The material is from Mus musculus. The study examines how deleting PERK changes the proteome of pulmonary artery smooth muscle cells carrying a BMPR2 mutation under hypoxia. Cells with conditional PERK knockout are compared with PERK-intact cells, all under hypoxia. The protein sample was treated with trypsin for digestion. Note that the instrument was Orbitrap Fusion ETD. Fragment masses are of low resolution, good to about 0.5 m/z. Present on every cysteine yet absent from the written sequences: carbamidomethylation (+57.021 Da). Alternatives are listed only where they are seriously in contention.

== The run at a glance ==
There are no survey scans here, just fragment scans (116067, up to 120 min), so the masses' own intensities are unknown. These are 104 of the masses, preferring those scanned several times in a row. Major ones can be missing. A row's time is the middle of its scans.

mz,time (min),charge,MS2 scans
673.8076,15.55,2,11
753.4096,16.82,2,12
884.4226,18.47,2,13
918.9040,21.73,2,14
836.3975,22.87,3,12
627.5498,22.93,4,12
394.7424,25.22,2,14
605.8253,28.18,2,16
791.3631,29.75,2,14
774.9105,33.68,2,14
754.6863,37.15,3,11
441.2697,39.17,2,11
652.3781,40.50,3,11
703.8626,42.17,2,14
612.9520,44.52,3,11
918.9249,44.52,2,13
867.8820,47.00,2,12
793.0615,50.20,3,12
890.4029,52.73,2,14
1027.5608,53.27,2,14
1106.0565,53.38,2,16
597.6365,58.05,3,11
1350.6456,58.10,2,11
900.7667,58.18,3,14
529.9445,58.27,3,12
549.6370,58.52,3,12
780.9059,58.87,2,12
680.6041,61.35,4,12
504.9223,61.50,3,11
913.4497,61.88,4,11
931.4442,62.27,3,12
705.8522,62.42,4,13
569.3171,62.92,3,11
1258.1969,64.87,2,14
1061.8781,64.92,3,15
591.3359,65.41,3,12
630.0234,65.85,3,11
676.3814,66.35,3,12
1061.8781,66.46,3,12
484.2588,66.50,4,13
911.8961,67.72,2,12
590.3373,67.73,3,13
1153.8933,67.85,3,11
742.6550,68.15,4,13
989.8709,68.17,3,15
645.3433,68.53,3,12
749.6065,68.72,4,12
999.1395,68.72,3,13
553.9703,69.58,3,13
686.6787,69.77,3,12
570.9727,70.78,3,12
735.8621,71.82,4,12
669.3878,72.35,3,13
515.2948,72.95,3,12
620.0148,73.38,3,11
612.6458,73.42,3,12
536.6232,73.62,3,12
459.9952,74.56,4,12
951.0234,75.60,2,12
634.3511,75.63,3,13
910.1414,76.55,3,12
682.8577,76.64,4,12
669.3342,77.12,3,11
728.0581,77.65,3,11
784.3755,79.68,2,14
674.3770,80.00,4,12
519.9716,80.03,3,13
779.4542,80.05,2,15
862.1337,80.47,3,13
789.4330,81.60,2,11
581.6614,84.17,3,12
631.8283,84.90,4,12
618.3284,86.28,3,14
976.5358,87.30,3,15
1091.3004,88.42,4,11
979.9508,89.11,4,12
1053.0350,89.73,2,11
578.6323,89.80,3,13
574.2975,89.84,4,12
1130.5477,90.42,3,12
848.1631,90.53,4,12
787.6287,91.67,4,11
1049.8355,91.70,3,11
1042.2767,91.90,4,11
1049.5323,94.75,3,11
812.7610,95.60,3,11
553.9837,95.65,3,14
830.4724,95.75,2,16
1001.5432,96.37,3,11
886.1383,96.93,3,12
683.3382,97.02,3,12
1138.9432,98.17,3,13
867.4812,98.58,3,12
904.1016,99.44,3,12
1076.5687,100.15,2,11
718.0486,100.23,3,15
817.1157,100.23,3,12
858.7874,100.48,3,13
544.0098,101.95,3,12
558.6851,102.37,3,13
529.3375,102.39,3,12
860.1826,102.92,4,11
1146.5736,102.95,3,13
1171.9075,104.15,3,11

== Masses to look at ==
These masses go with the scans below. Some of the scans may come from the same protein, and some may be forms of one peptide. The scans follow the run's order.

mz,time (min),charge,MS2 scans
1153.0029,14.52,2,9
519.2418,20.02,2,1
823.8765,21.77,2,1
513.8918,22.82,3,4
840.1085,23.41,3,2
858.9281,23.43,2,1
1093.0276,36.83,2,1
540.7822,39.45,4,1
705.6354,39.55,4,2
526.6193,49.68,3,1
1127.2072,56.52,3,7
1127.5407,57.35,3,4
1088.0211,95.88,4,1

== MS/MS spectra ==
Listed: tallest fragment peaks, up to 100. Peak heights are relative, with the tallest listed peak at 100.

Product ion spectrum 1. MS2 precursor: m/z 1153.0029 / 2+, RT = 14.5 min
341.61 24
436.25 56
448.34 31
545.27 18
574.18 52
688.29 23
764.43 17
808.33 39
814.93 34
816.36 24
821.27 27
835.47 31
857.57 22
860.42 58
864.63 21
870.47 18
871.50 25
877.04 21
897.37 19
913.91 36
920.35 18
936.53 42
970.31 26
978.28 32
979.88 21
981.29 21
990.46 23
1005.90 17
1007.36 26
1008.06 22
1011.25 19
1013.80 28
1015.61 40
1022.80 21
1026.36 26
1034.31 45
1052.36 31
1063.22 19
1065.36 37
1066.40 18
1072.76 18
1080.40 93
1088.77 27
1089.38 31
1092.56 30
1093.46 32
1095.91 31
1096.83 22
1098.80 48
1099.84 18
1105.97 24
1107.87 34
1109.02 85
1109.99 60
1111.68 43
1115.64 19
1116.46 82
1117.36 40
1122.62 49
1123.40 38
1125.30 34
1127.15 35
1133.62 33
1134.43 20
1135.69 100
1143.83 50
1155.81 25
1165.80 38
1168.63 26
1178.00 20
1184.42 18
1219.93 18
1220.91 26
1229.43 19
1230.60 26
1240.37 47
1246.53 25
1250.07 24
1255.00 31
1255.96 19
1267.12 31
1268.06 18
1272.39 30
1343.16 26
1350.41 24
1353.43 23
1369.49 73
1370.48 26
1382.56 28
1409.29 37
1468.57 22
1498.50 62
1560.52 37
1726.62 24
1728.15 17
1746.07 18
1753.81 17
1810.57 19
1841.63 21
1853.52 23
Peaks accounted for: [(436.25, "y3"), (448.34, "b3"), (545.27, "b4-NH3"), (860.42, "b7"), (936.53, "y8"), (1007.36, "y17 2+"), (1015.61, "b17 2+"), (1065.36, "y9"), (1066.40, "y9 13C"), (1089.38, "y18 2+"), (1122.62, "y10"), (1143.83, "prec-H2O 2+"), (1240.37, "b10"), (1369.49, "b11"), (1370.48, "b11 13C"), (1498.50, "b12"), (1726.62, "y15-NH3"), (1753.81, "b15-NH3")]
Top candidate: KYRNPSNCYGEESNAVCEK
Chance of being right: 0.99
Protein: Alpha-2-macroglobulin (A2M, Q7SIH1, Bos taurus), a common contaminant

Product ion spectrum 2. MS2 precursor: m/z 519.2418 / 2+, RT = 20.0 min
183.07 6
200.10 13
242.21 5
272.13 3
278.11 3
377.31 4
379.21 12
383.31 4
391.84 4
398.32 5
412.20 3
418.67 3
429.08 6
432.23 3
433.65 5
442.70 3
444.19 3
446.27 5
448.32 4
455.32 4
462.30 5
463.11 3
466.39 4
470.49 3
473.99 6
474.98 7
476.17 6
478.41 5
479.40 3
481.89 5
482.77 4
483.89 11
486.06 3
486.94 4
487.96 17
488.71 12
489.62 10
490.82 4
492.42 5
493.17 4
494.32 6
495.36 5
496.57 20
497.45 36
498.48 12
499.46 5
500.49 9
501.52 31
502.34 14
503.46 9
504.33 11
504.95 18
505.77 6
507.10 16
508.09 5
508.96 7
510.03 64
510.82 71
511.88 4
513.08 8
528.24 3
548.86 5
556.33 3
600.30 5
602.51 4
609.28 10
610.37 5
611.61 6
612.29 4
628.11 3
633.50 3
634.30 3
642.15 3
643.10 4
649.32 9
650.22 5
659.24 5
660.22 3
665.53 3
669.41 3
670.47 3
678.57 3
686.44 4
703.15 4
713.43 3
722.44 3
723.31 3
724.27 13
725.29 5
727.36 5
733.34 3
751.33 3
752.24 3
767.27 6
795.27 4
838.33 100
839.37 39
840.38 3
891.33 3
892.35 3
Peaks accounted for: [(183.07, "b2-NH3"), (200.10, "b2"), (278.11, "y2"), (379.21, "y3"), (429.08, "b4"), (483.89, "y8 2+"), (528.24, "b5"), (609.28, "y5"), (610.37, "y5 13C"), (659.24, "b6"), (724.27, "y6"), (725.29, "y6 13C"), (838.33, "y7"), (839.37, "y7 13C"), (891.33, "b8")]
Top candidate: AQNDVMTMK
Chance of being right: 0.99
Protein: B-cell receptor-associated protein 29 (Bcap29, Q61334)

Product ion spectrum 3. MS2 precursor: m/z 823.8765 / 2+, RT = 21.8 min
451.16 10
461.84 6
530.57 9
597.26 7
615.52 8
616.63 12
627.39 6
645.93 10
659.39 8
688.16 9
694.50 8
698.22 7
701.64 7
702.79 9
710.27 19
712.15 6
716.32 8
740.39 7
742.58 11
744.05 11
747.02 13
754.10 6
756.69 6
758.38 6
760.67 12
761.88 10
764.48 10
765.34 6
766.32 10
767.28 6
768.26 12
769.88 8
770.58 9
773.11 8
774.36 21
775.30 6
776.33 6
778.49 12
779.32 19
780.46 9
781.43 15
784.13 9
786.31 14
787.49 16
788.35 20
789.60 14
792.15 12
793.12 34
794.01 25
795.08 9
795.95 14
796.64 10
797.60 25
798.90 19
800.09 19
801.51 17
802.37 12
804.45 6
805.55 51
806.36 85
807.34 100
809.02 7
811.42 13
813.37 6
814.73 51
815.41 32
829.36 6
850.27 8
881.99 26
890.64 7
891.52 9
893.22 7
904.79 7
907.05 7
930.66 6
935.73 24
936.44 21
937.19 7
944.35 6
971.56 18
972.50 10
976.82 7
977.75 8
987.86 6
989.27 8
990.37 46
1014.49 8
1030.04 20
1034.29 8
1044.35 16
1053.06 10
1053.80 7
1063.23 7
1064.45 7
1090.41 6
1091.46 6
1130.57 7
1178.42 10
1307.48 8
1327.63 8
Peaks accounted for: [(451.16, "b4-H2O"), (659.39, "y5"), (710.27, "y11 2+"), (716.32, "a6"), (774.36, "y6"), (775.30, "y6 13C"), (814.73, "prec-H2O 2+"), (1178.42, "y9"), (1327.63, "b11-NH3")]
Top candidate: QVIQDCEDENIQR
Chance of being right: 0.90
Protein: Integrin alpha-1 (Itga1, Q3V3R4)

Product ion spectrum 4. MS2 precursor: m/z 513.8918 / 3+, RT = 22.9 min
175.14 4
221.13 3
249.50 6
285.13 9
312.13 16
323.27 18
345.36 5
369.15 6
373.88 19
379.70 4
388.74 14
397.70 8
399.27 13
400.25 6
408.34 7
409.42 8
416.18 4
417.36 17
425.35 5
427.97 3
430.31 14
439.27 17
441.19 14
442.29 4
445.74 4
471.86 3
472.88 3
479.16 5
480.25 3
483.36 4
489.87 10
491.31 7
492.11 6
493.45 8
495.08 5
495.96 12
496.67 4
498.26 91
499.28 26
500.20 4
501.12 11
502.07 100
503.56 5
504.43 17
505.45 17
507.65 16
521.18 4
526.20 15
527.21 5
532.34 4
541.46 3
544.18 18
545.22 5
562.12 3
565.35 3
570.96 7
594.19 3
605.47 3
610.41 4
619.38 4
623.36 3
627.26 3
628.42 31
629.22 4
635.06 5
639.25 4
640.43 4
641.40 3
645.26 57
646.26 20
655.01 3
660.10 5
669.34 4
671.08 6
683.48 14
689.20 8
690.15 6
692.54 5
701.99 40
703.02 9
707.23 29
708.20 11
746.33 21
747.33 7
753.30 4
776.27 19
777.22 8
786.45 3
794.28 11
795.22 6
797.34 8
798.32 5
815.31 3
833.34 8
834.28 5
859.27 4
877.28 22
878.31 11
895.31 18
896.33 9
Peaks accounted for: [(175.14, "y1"), (285.13, "b2"), (312.13, "y2"), (323.27, "y5 2+"), (373.88, "y6 2+"), (388.74, "b7-H2O 2+"), (397.70, "b7 2+"), (417.36, "y7 2+"), (439.27, "b8-H2O 2+ or b4-H2O"), (441.19, "y3"), (442.29, "y3 13C"), (489.87, "y8-H2O 2+"), (498.26, "y4"), (499.28, "y4 13C"), (526.20, "b5-H2O"), (527.21, "b5-H2O 13C"), (544.18, "b5"), (545.22, "b5 13C"), (627.26, "y5-H2O"), (628.42, "y11 2+"), (645.26, "y5"), (646.26, "y5 13C"), (683.48, "b12 2+"), (689.20, "b6-H2O"), (701.99, "y12 2+"), (707.23, "b6"), (708.20, "b6 13C"), (746.33, "y6"), (747.33, "y6 13C"), (776.27, "b7-H2O"), (777.22, "b7-H2O 13C"), (794.28, "b7"), (795.22, "b7 13C"), (833.34, "y7"), (834.28, "y7 13C"), (877.28, "b8-H2O"), (878.31, "b8-H2O 13C"), (895.31, "b8"), (896.33, "b8 13C")]
Top candidate: HFDGSYSTFGEHR
Chance of being right: 0.99
Protein: Alpha-2-macroglobulin (A2M, Q7SIH1, Bos taurus), a common contaminant

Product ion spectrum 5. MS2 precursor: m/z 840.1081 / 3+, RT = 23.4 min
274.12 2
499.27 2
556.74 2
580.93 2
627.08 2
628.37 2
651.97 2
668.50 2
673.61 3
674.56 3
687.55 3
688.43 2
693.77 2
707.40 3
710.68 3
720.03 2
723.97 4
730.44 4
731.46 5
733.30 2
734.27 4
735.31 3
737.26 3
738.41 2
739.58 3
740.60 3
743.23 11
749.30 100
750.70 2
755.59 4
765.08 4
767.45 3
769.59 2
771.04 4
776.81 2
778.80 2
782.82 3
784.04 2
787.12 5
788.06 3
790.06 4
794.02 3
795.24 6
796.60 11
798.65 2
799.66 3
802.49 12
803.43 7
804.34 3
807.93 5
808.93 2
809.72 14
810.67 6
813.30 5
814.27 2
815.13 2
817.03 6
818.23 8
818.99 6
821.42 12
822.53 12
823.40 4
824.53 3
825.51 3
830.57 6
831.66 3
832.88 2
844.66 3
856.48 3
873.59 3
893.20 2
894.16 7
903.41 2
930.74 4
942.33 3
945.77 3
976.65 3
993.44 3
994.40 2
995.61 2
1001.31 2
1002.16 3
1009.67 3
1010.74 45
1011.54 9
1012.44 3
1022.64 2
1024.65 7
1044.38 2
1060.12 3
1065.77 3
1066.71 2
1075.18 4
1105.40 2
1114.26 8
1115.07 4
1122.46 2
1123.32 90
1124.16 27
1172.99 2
Peaks accounted for: [(499.27, "b4"), (743.23, "y19-H2O 3+ or b19-H2O 3+"), (749.30, "y19 3+ or b19 3+"), (796.60, "y20-H2O 3+"), (802.49, "y20 3+"), (856.48, "y8"), (1010.74, "y17 2+"), (1114.26, "b19-H2O 2+ or y19-H2O 2+"), (1123.32, "y19 2+ or b19 2+")]
Top candidate: ICPQPEEHRIQHHTLLASPVR
Chance of being right: 0.90
Protein: Alpha-2-macroglobulin (A2M, Q7SIH1, Bos taurus), a common contaminant

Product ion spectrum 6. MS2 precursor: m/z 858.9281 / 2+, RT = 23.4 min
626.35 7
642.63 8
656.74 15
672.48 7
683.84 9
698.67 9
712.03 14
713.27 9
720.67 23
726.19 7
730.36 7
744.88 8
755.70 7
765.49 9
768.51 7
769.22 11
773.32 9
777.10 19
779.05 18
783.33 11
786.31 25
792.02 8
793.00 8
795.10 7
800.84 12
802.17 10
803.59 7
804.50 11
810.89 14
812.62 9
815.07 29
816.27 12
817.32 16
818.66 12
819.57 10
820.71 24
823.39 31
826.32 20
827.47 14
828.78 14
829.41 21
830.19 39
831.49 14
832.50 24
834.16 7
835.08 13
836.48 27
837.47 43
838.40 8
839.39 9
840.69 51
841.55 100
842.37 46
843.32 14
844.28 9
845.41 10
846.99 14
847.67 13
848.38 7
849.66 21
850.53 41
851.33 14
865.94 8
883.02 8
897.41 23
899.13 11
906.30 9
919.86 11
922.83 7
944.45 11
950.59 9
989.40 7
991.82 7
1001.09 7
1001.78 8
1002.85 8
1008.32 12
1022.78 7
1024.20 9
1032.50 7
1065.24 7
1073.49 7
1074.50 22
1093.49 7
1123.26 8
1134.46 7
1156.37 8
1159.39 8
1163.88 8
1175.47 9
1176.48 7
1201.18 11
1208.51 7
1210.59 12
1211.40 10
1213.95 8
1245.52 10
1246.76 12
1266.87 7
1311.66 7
Peaks accounted for: [(626.35, "y5-H2O"), (726.19, "b7"), (773.32, "y6"), (944.45, "b9"), (1073.49, "b10"), (1175.47, "y10"), (1176.48, "y10 13C"), (1210.59, "b11"), (1211.40, "b11 13C"), (1311.66, "b12")]
Top candidate: NSAIRPSAFEHTQMK
Chance of being right: 0.90
Protein: B-cell receptor-associated protein 29 (Bcap29, Q61334)

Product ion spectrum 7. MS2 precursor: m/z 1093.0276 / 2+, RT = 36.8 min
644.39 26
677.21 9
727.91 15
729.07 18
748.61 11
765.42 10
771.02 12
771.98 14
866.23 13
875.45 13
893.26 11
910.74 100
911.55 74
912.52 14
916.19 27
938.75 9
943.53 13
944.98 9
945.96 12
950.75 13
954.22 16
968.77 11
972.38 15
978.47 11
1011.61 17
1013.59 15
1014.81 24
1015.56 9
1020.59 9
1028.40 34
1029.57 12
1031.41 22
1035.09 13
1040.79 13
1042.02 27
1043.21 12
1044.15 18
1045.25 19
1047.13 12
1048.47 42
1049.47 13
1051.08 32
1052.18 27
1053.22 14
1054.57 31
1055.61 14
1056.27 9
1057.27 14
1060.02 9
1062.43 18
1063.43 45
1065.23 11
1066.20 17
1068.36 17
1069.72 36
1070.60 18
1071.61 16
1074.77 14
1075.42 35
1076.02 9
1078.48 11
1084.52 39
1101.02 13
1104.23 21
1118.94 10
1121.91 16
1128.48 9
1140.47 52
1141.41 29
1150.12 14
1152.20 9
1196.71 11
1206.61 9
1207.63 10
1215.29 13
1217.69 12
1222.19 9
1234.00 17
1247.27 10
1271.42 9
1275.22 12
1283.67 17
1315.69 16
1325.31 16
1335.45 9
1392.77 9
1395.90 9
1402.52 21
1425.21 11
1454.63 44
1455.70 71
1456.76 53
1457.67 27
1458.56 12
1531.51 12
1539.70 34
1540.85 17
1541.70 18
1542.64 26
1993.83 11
Peaks accounted for: [(765.42, "b6-H2O"), (916.19, "y15 2+"), (978.47, "y8-H2O"), (1140.47, "y10"), (1141.41, "y10 13C"), (1402.52, "y12"), (1539.70, "y13"), (1993.83, "b17-NH3")]
Top candidate: QLLYKHFDGSYSTFGEHR
Chance of being right: 0.90
Protein: Alpha-2-macroglobulin (A2M, Q7SIH1, Bos taurus), a common contaminant

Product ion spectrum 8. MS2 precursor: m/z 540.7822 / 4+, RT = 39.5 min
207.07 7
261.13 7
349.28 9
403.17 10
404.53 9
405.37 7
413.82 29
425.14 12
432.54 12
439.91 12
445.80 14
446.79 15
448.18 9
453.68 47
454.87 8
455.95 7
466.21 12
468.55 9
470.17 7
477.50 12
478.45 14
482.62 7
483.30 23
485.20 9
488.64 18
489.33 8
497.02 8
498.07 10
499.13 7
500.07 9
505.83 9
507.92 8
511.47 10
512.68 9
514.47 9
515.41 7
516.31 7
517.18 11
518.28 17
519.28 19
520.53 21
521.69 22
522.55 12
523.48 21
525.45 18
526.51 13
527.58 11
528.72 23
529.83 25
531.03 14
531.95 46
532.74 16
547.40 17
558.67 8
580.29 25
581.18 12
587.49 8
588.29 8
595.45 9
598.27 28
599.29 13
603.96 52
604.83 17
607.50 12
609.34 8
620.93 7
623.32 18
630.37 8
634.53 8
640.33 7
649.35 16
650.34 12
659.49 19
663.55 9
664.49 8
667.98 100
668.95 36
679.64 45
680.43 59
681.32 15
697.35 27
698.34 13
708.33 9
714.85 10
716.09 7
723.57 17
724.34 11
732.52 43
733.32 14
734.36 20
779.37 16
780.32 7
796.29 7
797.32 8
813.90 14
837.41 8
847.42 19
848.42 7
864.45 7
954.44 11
Peaks accounted for: [(466.21, "y3"), (470.17, "b4"), (547.40, "y8 2+"), (580.29, "y4"), (581.18, "y4 13C"), (598.27, "b5 or b10 2+"), (603.96, "y9 2+"), (667.98, "y10 2+"), (680.43, "b6-NH3"), (681.32, "b6-NH3 13C"), (697.35, "b6"), (698.34, "b6 13C"), (708.33, "y5"), (732.52, "y11 2+"), (837.41, "y6"), (954.44, "b8")]
Top candidate: QLVEQVEQIQKEQNYQR
Chance of being right: 0.99
Protein: Transmembrane emp24 domain-containing protein 9 (Tmed9, Q99KF1)

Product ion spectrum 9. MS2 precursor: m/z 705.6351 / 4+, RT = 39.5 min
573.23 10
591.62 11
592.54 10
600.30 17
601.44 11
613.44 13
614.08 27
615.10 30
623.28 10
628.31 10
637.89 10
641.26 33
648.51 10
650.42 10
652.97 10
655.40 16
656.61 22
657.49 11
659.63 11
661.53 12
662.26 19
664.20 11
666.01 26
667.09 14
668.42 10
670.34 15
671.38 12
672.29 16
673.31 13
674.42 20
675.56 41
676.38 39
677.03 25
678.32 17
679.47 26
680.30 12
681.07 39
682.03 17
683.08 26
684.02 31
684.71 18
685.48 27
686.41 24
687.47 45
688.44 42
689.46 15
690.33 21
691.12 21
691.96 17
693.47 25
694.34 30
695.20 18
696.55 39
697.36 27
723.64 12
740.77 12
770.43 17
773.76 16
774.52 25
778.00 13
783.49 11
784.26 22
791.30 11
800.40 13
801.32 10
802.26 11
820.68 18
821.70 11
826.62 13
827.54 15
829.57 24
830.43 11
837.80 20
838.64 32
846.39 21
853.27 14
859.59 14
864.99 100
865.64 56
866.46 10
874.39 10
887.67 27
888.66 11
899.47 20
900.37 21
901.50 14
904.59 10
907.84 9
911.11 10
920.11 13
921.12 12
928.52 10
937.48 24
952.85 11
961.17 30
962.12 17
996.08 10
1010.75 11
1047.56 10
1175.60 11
Peaks accounted for: [(600.30, "b5"), (641.26, "y16 3+"), (687.47, "b6"), (723.64, "y12 2+"), (800.40, "b7"), (829.57, "y7"), (830.43, "y7 13C"), (864.99, "y22 3+"), (887.67, "y15 2+"), (899.47, "b8"), (961.17, "y16 2+"), (996.08, "b17 2+"), (1010.75, "y17 2+")]
Top candidate: VKNEESLVFVQTDKPIYKPEQTVK
Chance of being right: 0.99
Protein: Alpha-2-macroglobulin (A2M, Q7SIH1, Bos taurus), a common contaminant

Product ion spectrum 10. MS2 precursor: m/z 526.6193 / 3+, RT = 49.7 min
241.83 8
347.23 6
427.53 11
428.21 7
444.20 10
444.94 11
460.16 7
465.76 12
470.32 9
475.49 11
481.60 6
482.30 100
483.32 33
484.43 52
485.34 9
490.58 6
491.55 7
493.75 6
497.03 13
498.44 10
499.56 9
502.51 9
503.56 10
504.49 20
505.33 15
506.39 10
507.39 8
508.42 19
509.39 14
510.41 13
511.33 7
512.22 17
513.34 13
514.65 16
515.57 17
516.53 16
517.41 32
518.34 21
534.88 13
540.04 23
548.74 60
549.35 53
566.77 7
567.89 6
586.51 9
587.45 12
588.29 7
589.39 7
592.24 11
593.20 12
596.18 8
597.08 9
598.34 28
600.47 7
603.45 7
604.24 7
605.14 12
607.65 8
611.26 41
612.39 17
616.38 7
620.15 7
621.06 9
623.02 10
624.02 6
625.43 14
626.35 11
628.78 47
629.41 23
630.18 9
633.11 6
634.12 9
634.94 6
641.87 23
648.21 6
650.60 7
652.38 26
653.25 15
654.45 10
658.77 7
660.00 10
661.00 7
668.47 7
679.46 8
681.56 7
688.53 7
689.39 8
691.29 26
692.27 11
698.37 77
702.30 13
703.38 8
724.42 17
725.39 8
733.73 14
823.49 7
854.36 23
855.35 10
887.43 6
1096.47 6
Peaks accounted for: [(444.20, "y7 2+"), (482.30, "y4"), (483.32, "y4 13C"), (484.43, "b8 2+"), (493.75, "y8 2+"), (548.74, "b9 2+"), (592.24, "b5"), (611.26, "y5"), (612.39, "y5 13C"), (691.29, "b6"), (692.27, "b6 13C"), (702.30, "b12 2+ or y12-H2O 2+"), (724.42, "y6"), (725.39, "y6 13C"), (854.36, "b7"), (855.35, "b7 13C"), (887.43, "y7"), (1096.47, "b9")]
Top candidate: RSNSFVYLEPLPR
Chance of being right: 0.99
Protein: Alpha-2-macroglobulin (A2M, Q7SIH1, Bos taurus), a common contaminant

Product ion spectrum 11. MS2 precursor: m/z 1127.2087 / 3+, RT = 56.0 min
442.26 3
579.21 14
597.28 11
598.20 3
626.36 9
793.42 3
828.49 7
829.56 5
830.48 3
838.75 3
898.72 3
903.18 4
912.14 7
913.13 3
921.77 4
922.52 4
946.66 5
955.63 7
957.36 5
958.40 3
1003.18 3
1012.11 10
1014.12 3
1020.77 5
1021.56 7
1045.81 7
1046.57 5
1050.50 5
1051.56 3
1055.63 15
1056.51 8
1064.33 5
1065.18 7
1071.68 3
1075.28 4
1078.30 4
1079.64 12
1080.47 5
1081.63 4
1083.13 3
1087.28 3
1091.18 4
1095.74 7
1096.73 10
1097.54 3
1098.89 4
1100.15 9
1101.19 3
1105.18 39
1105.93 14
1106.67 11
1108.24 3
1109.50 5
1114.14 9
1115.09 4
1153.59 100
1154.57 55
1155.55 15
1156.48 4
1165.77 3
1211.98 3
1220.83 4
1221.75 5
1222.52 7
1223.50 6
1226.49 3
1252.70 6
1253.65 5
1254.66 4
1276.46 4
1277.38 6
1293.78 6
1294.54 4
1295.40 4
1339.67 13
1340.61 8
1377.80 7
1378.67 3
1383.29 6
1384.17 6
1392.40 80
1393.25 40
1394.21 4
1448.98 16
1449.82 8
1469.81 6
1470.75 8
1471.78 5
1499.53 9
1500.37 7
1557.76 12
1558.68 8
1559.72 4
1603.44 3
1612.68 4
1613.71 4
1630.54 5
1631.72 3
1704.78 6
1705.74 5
Peaks accounted for: [(442.26, "y4"), (579.21, "b6-H2O"), (597.28, "b6"), (598.20, "b6 13C"), (626.36, "y6"), (793.42, "b8"), (828.49, "y8"), (922.52, "b9"), (1012.11, "b19-H2O 2+"), (1014.12, "y19 2+"), (1050.50, "b10"), (1051.56, "b10 13C"), (1055.63, "b20-H2O 2+"), (1079.64, "y20 2+"), (1105.18, "b21-H2O 2+"), (1114.14, "b21 2+"), (1153.59, "y11"), (1154.57, "y11 13C"), (1222.52, "b12"), (1223.50, "b12 13C"), (1252.70, "y12"), (1253.65, "y12 13C"), (1339.67, "y13"), (1340.61, "y13 13C"), (1392.40, "y26 2+"), (1448.98, "y27 2+"), (1469.81, "b28 2+"), (1470.75, "y14"), (1471.78, "y14 13C"), (1499.53, "y28 2+"), (1557.76, "y15"), (1558.68, "y15 13C"), (1704.78, "y16"), (1705.74, "y16 13C")]
Top candidate: SGTHTLPVEQGDMQGHFSMSVPVESDIAPVAR
Chance of being right: 0.99
Protein: Alpha-2-macroglobulin (A2M, Q7SIH1, Bos taurus), a common contaminant

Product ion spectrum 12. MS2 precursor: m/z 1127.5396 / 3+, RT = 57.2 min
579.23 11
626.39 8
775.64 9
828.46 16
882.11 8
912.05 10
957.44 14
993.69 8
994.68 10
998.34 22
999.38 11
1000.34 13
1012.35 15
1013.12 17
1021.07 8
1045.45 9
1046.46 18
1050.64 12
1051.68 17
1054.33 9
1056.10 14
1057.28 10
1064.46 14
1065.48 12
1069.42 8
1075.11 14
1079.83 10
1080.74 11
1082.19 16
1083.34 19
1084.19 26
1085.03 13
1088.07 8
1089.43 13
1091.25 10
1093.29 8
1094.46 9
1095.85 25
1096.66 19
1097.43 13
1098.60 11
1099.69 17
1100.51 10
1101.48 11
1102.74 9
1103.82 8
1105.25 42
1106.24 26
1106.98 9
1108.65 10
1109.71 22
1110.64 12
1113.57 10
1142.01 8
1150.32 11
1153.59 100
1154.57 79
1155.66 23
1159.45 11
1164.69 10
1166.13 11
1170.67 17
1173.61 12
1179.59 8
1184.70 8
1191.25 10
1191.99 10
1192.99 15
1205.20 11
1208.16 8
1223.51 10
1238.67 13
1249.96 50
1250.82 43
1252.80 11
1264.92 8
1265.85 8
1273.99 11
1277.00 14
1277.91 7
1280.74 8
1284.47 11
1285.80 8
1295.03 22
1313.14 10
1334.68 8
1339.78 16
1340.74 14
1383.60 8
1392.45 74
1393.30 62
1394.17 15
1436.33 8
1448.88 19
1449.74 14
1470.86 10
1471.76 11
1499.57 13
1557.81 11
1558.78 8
Peaks accounted for: [(626.39, "y6"), (828.46, "y8"), (912.05, "b17 2+"), (957.44, "y9"), (1021.07, "b19 2+"), (1050.64, "b10"), (1064.46, "b20 2+"), (1069.42, "b31 3+"), (1105.25, "b21-H2O 2+"), (1153.59, "y11"), (1154.57, "y11 13C"), (1252.80, "y12"), (1334.68, "y25-H2O 2+"), (1339.78, "y13"), (1340.74, "y13 13C"), (1392.45, "y26 2+"), (1448.88, "y27 2+"), (1470.86, "y14"), (1499.57, "y28 2+"), (1557.81, "y15"), (1558.78, "y15 13C")]
Top candidate: SGTHTLPVEQGDMQGHFSMSVPVESDIAPVAR at M+1
Chance of being right: 0.70
Other possibilities: SGTHTLPVEQ(+0.98)GDMQGHFSMSVPVESDIAPVAR 0.05; SGTHTLPVEQGDMQ(+0.98)GHFSMSVPVESDIAPVAR 0.05
Protein: Alpha-2-macroglobulin (A2M, Q7SIH1, Bos taurus), a common contaminant

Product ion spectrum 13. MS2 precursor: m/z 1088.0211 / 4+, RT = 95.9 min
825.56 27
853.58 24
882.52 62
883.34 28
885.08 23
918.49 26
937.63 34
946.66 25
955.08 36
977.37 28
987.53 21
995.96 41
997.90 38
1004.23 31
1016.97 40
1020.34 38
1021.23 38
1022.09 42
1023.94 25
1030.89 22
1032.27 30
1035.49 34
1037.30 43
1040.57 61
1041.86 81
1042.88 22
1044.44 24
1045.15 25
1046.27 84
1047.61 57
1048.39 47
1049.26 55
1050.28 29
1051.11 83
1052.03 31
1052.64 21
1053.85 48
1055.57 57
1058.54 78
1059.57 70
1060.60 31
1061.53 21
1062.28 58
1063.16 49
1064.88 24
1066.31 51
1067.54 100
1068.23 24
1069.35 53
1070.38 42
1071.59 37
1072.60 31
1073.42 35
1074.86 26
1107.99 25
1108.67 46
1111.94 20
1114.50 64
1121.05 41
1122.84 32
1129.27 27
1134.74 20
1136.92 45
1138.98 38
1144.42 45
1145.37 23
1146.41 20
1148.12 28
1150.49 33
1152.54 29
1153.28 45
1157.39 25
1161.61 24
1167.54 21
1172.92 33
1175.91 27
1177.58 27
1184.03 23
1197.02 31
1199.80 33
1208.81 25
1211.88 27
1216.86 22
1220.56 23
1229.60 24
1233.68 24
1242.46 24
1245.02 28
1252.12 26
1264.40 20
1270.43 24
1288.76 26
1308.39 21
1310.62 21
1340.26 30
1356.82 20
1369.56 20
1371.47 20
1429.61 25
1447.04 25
Peaks accounted for: [(825.56, "y8"), (882.52, "y9"), (883.34, "y9 13C"), (1040.57, "y19 2+"), (1108.67, "y11"), (1199.80, "b21 2+"), (1429.61, "b13")]
Top candidate: NSMSFSGPVEDMFGYTVQQYENEEGKWVLIGSPLVGQPK at M+1
Chance of being right: 0.60
Other possibilities: N(+0.98)SMSFSGPVEDMFGYTVQQYENEEGKWVLIGSPLVGQPK 0.10
Protein: Integrin alpha-1 (Itga1, Q3V3R4), if the peptide is right

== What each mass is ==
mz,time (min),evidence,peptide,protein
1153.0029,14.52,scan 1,KYRNPSNCYGEESNAVCEK,"A2M of Bos taurus, a contaminant"
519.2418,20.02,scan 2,AQNDVMTMK,Bcap29
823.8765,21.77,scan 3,QVIQDCEDENIQR,Itga1
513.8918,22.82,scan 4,HFDGSYSTFGEHR,"A2M of Bos taurus, a contaminant"
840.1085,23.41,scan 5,ICPQPEEHRIQHHTLLASPVR,"A2M of Bos taurus, a contaminant"
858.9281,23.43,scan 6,NSAIRPSAFEHTQMK,Bcap29
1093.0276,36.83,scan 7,QLLYKHFDGSYSTFGEHR,"A2M of Bos taurus, a contaminant"
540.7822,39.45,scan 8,QLVEQVEQIQKEQNYQR,Tmed9
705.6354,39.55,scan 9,VKNEESLVFVQTDKPIYKPEQTVK,"A2M of Bos taurus, a contaminant"
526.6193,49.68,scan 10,RSNSFVYLEPLPR,"A2M of Bos taurus, a contaminant"
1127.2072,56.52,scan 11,SGTHTLPVEQGDMQGHFSMSVPVESDIAPVAR,"A2M of Bos taurus, a contaminant"
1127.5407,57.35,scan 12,SGTHTLPVEQGDMQGHFSMSVPVESDIAPVAR at M+1 (modification uncertain),"A2M of Bos taurus, a contaminant"
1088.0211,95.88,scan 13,NSMSFSGPVEDMFGYTVQQYENEEGKWVLIGSPLVGQPK at M+1 (uncertain),"Itga1, if the peptide is right"

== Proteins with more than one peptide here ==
- Scans 1, 4, 5, 7, 9, 10, 11 and 12: 7 peptides of Alpha-2-macroglobulin (A2M, Q7SIH1, Bos taurus), a common contaminant. These scans cover residues 122-145, 271-289, 454-466, 508-539, 690-710 and 1052-1069 of its 1510 residues.
- Scans 2 and 6: 2 peptides of B-cell receptor-associated protein 29 (Bcap29, Q61334). These scans cover residues 82-96 and 200-208 of its 240 residues.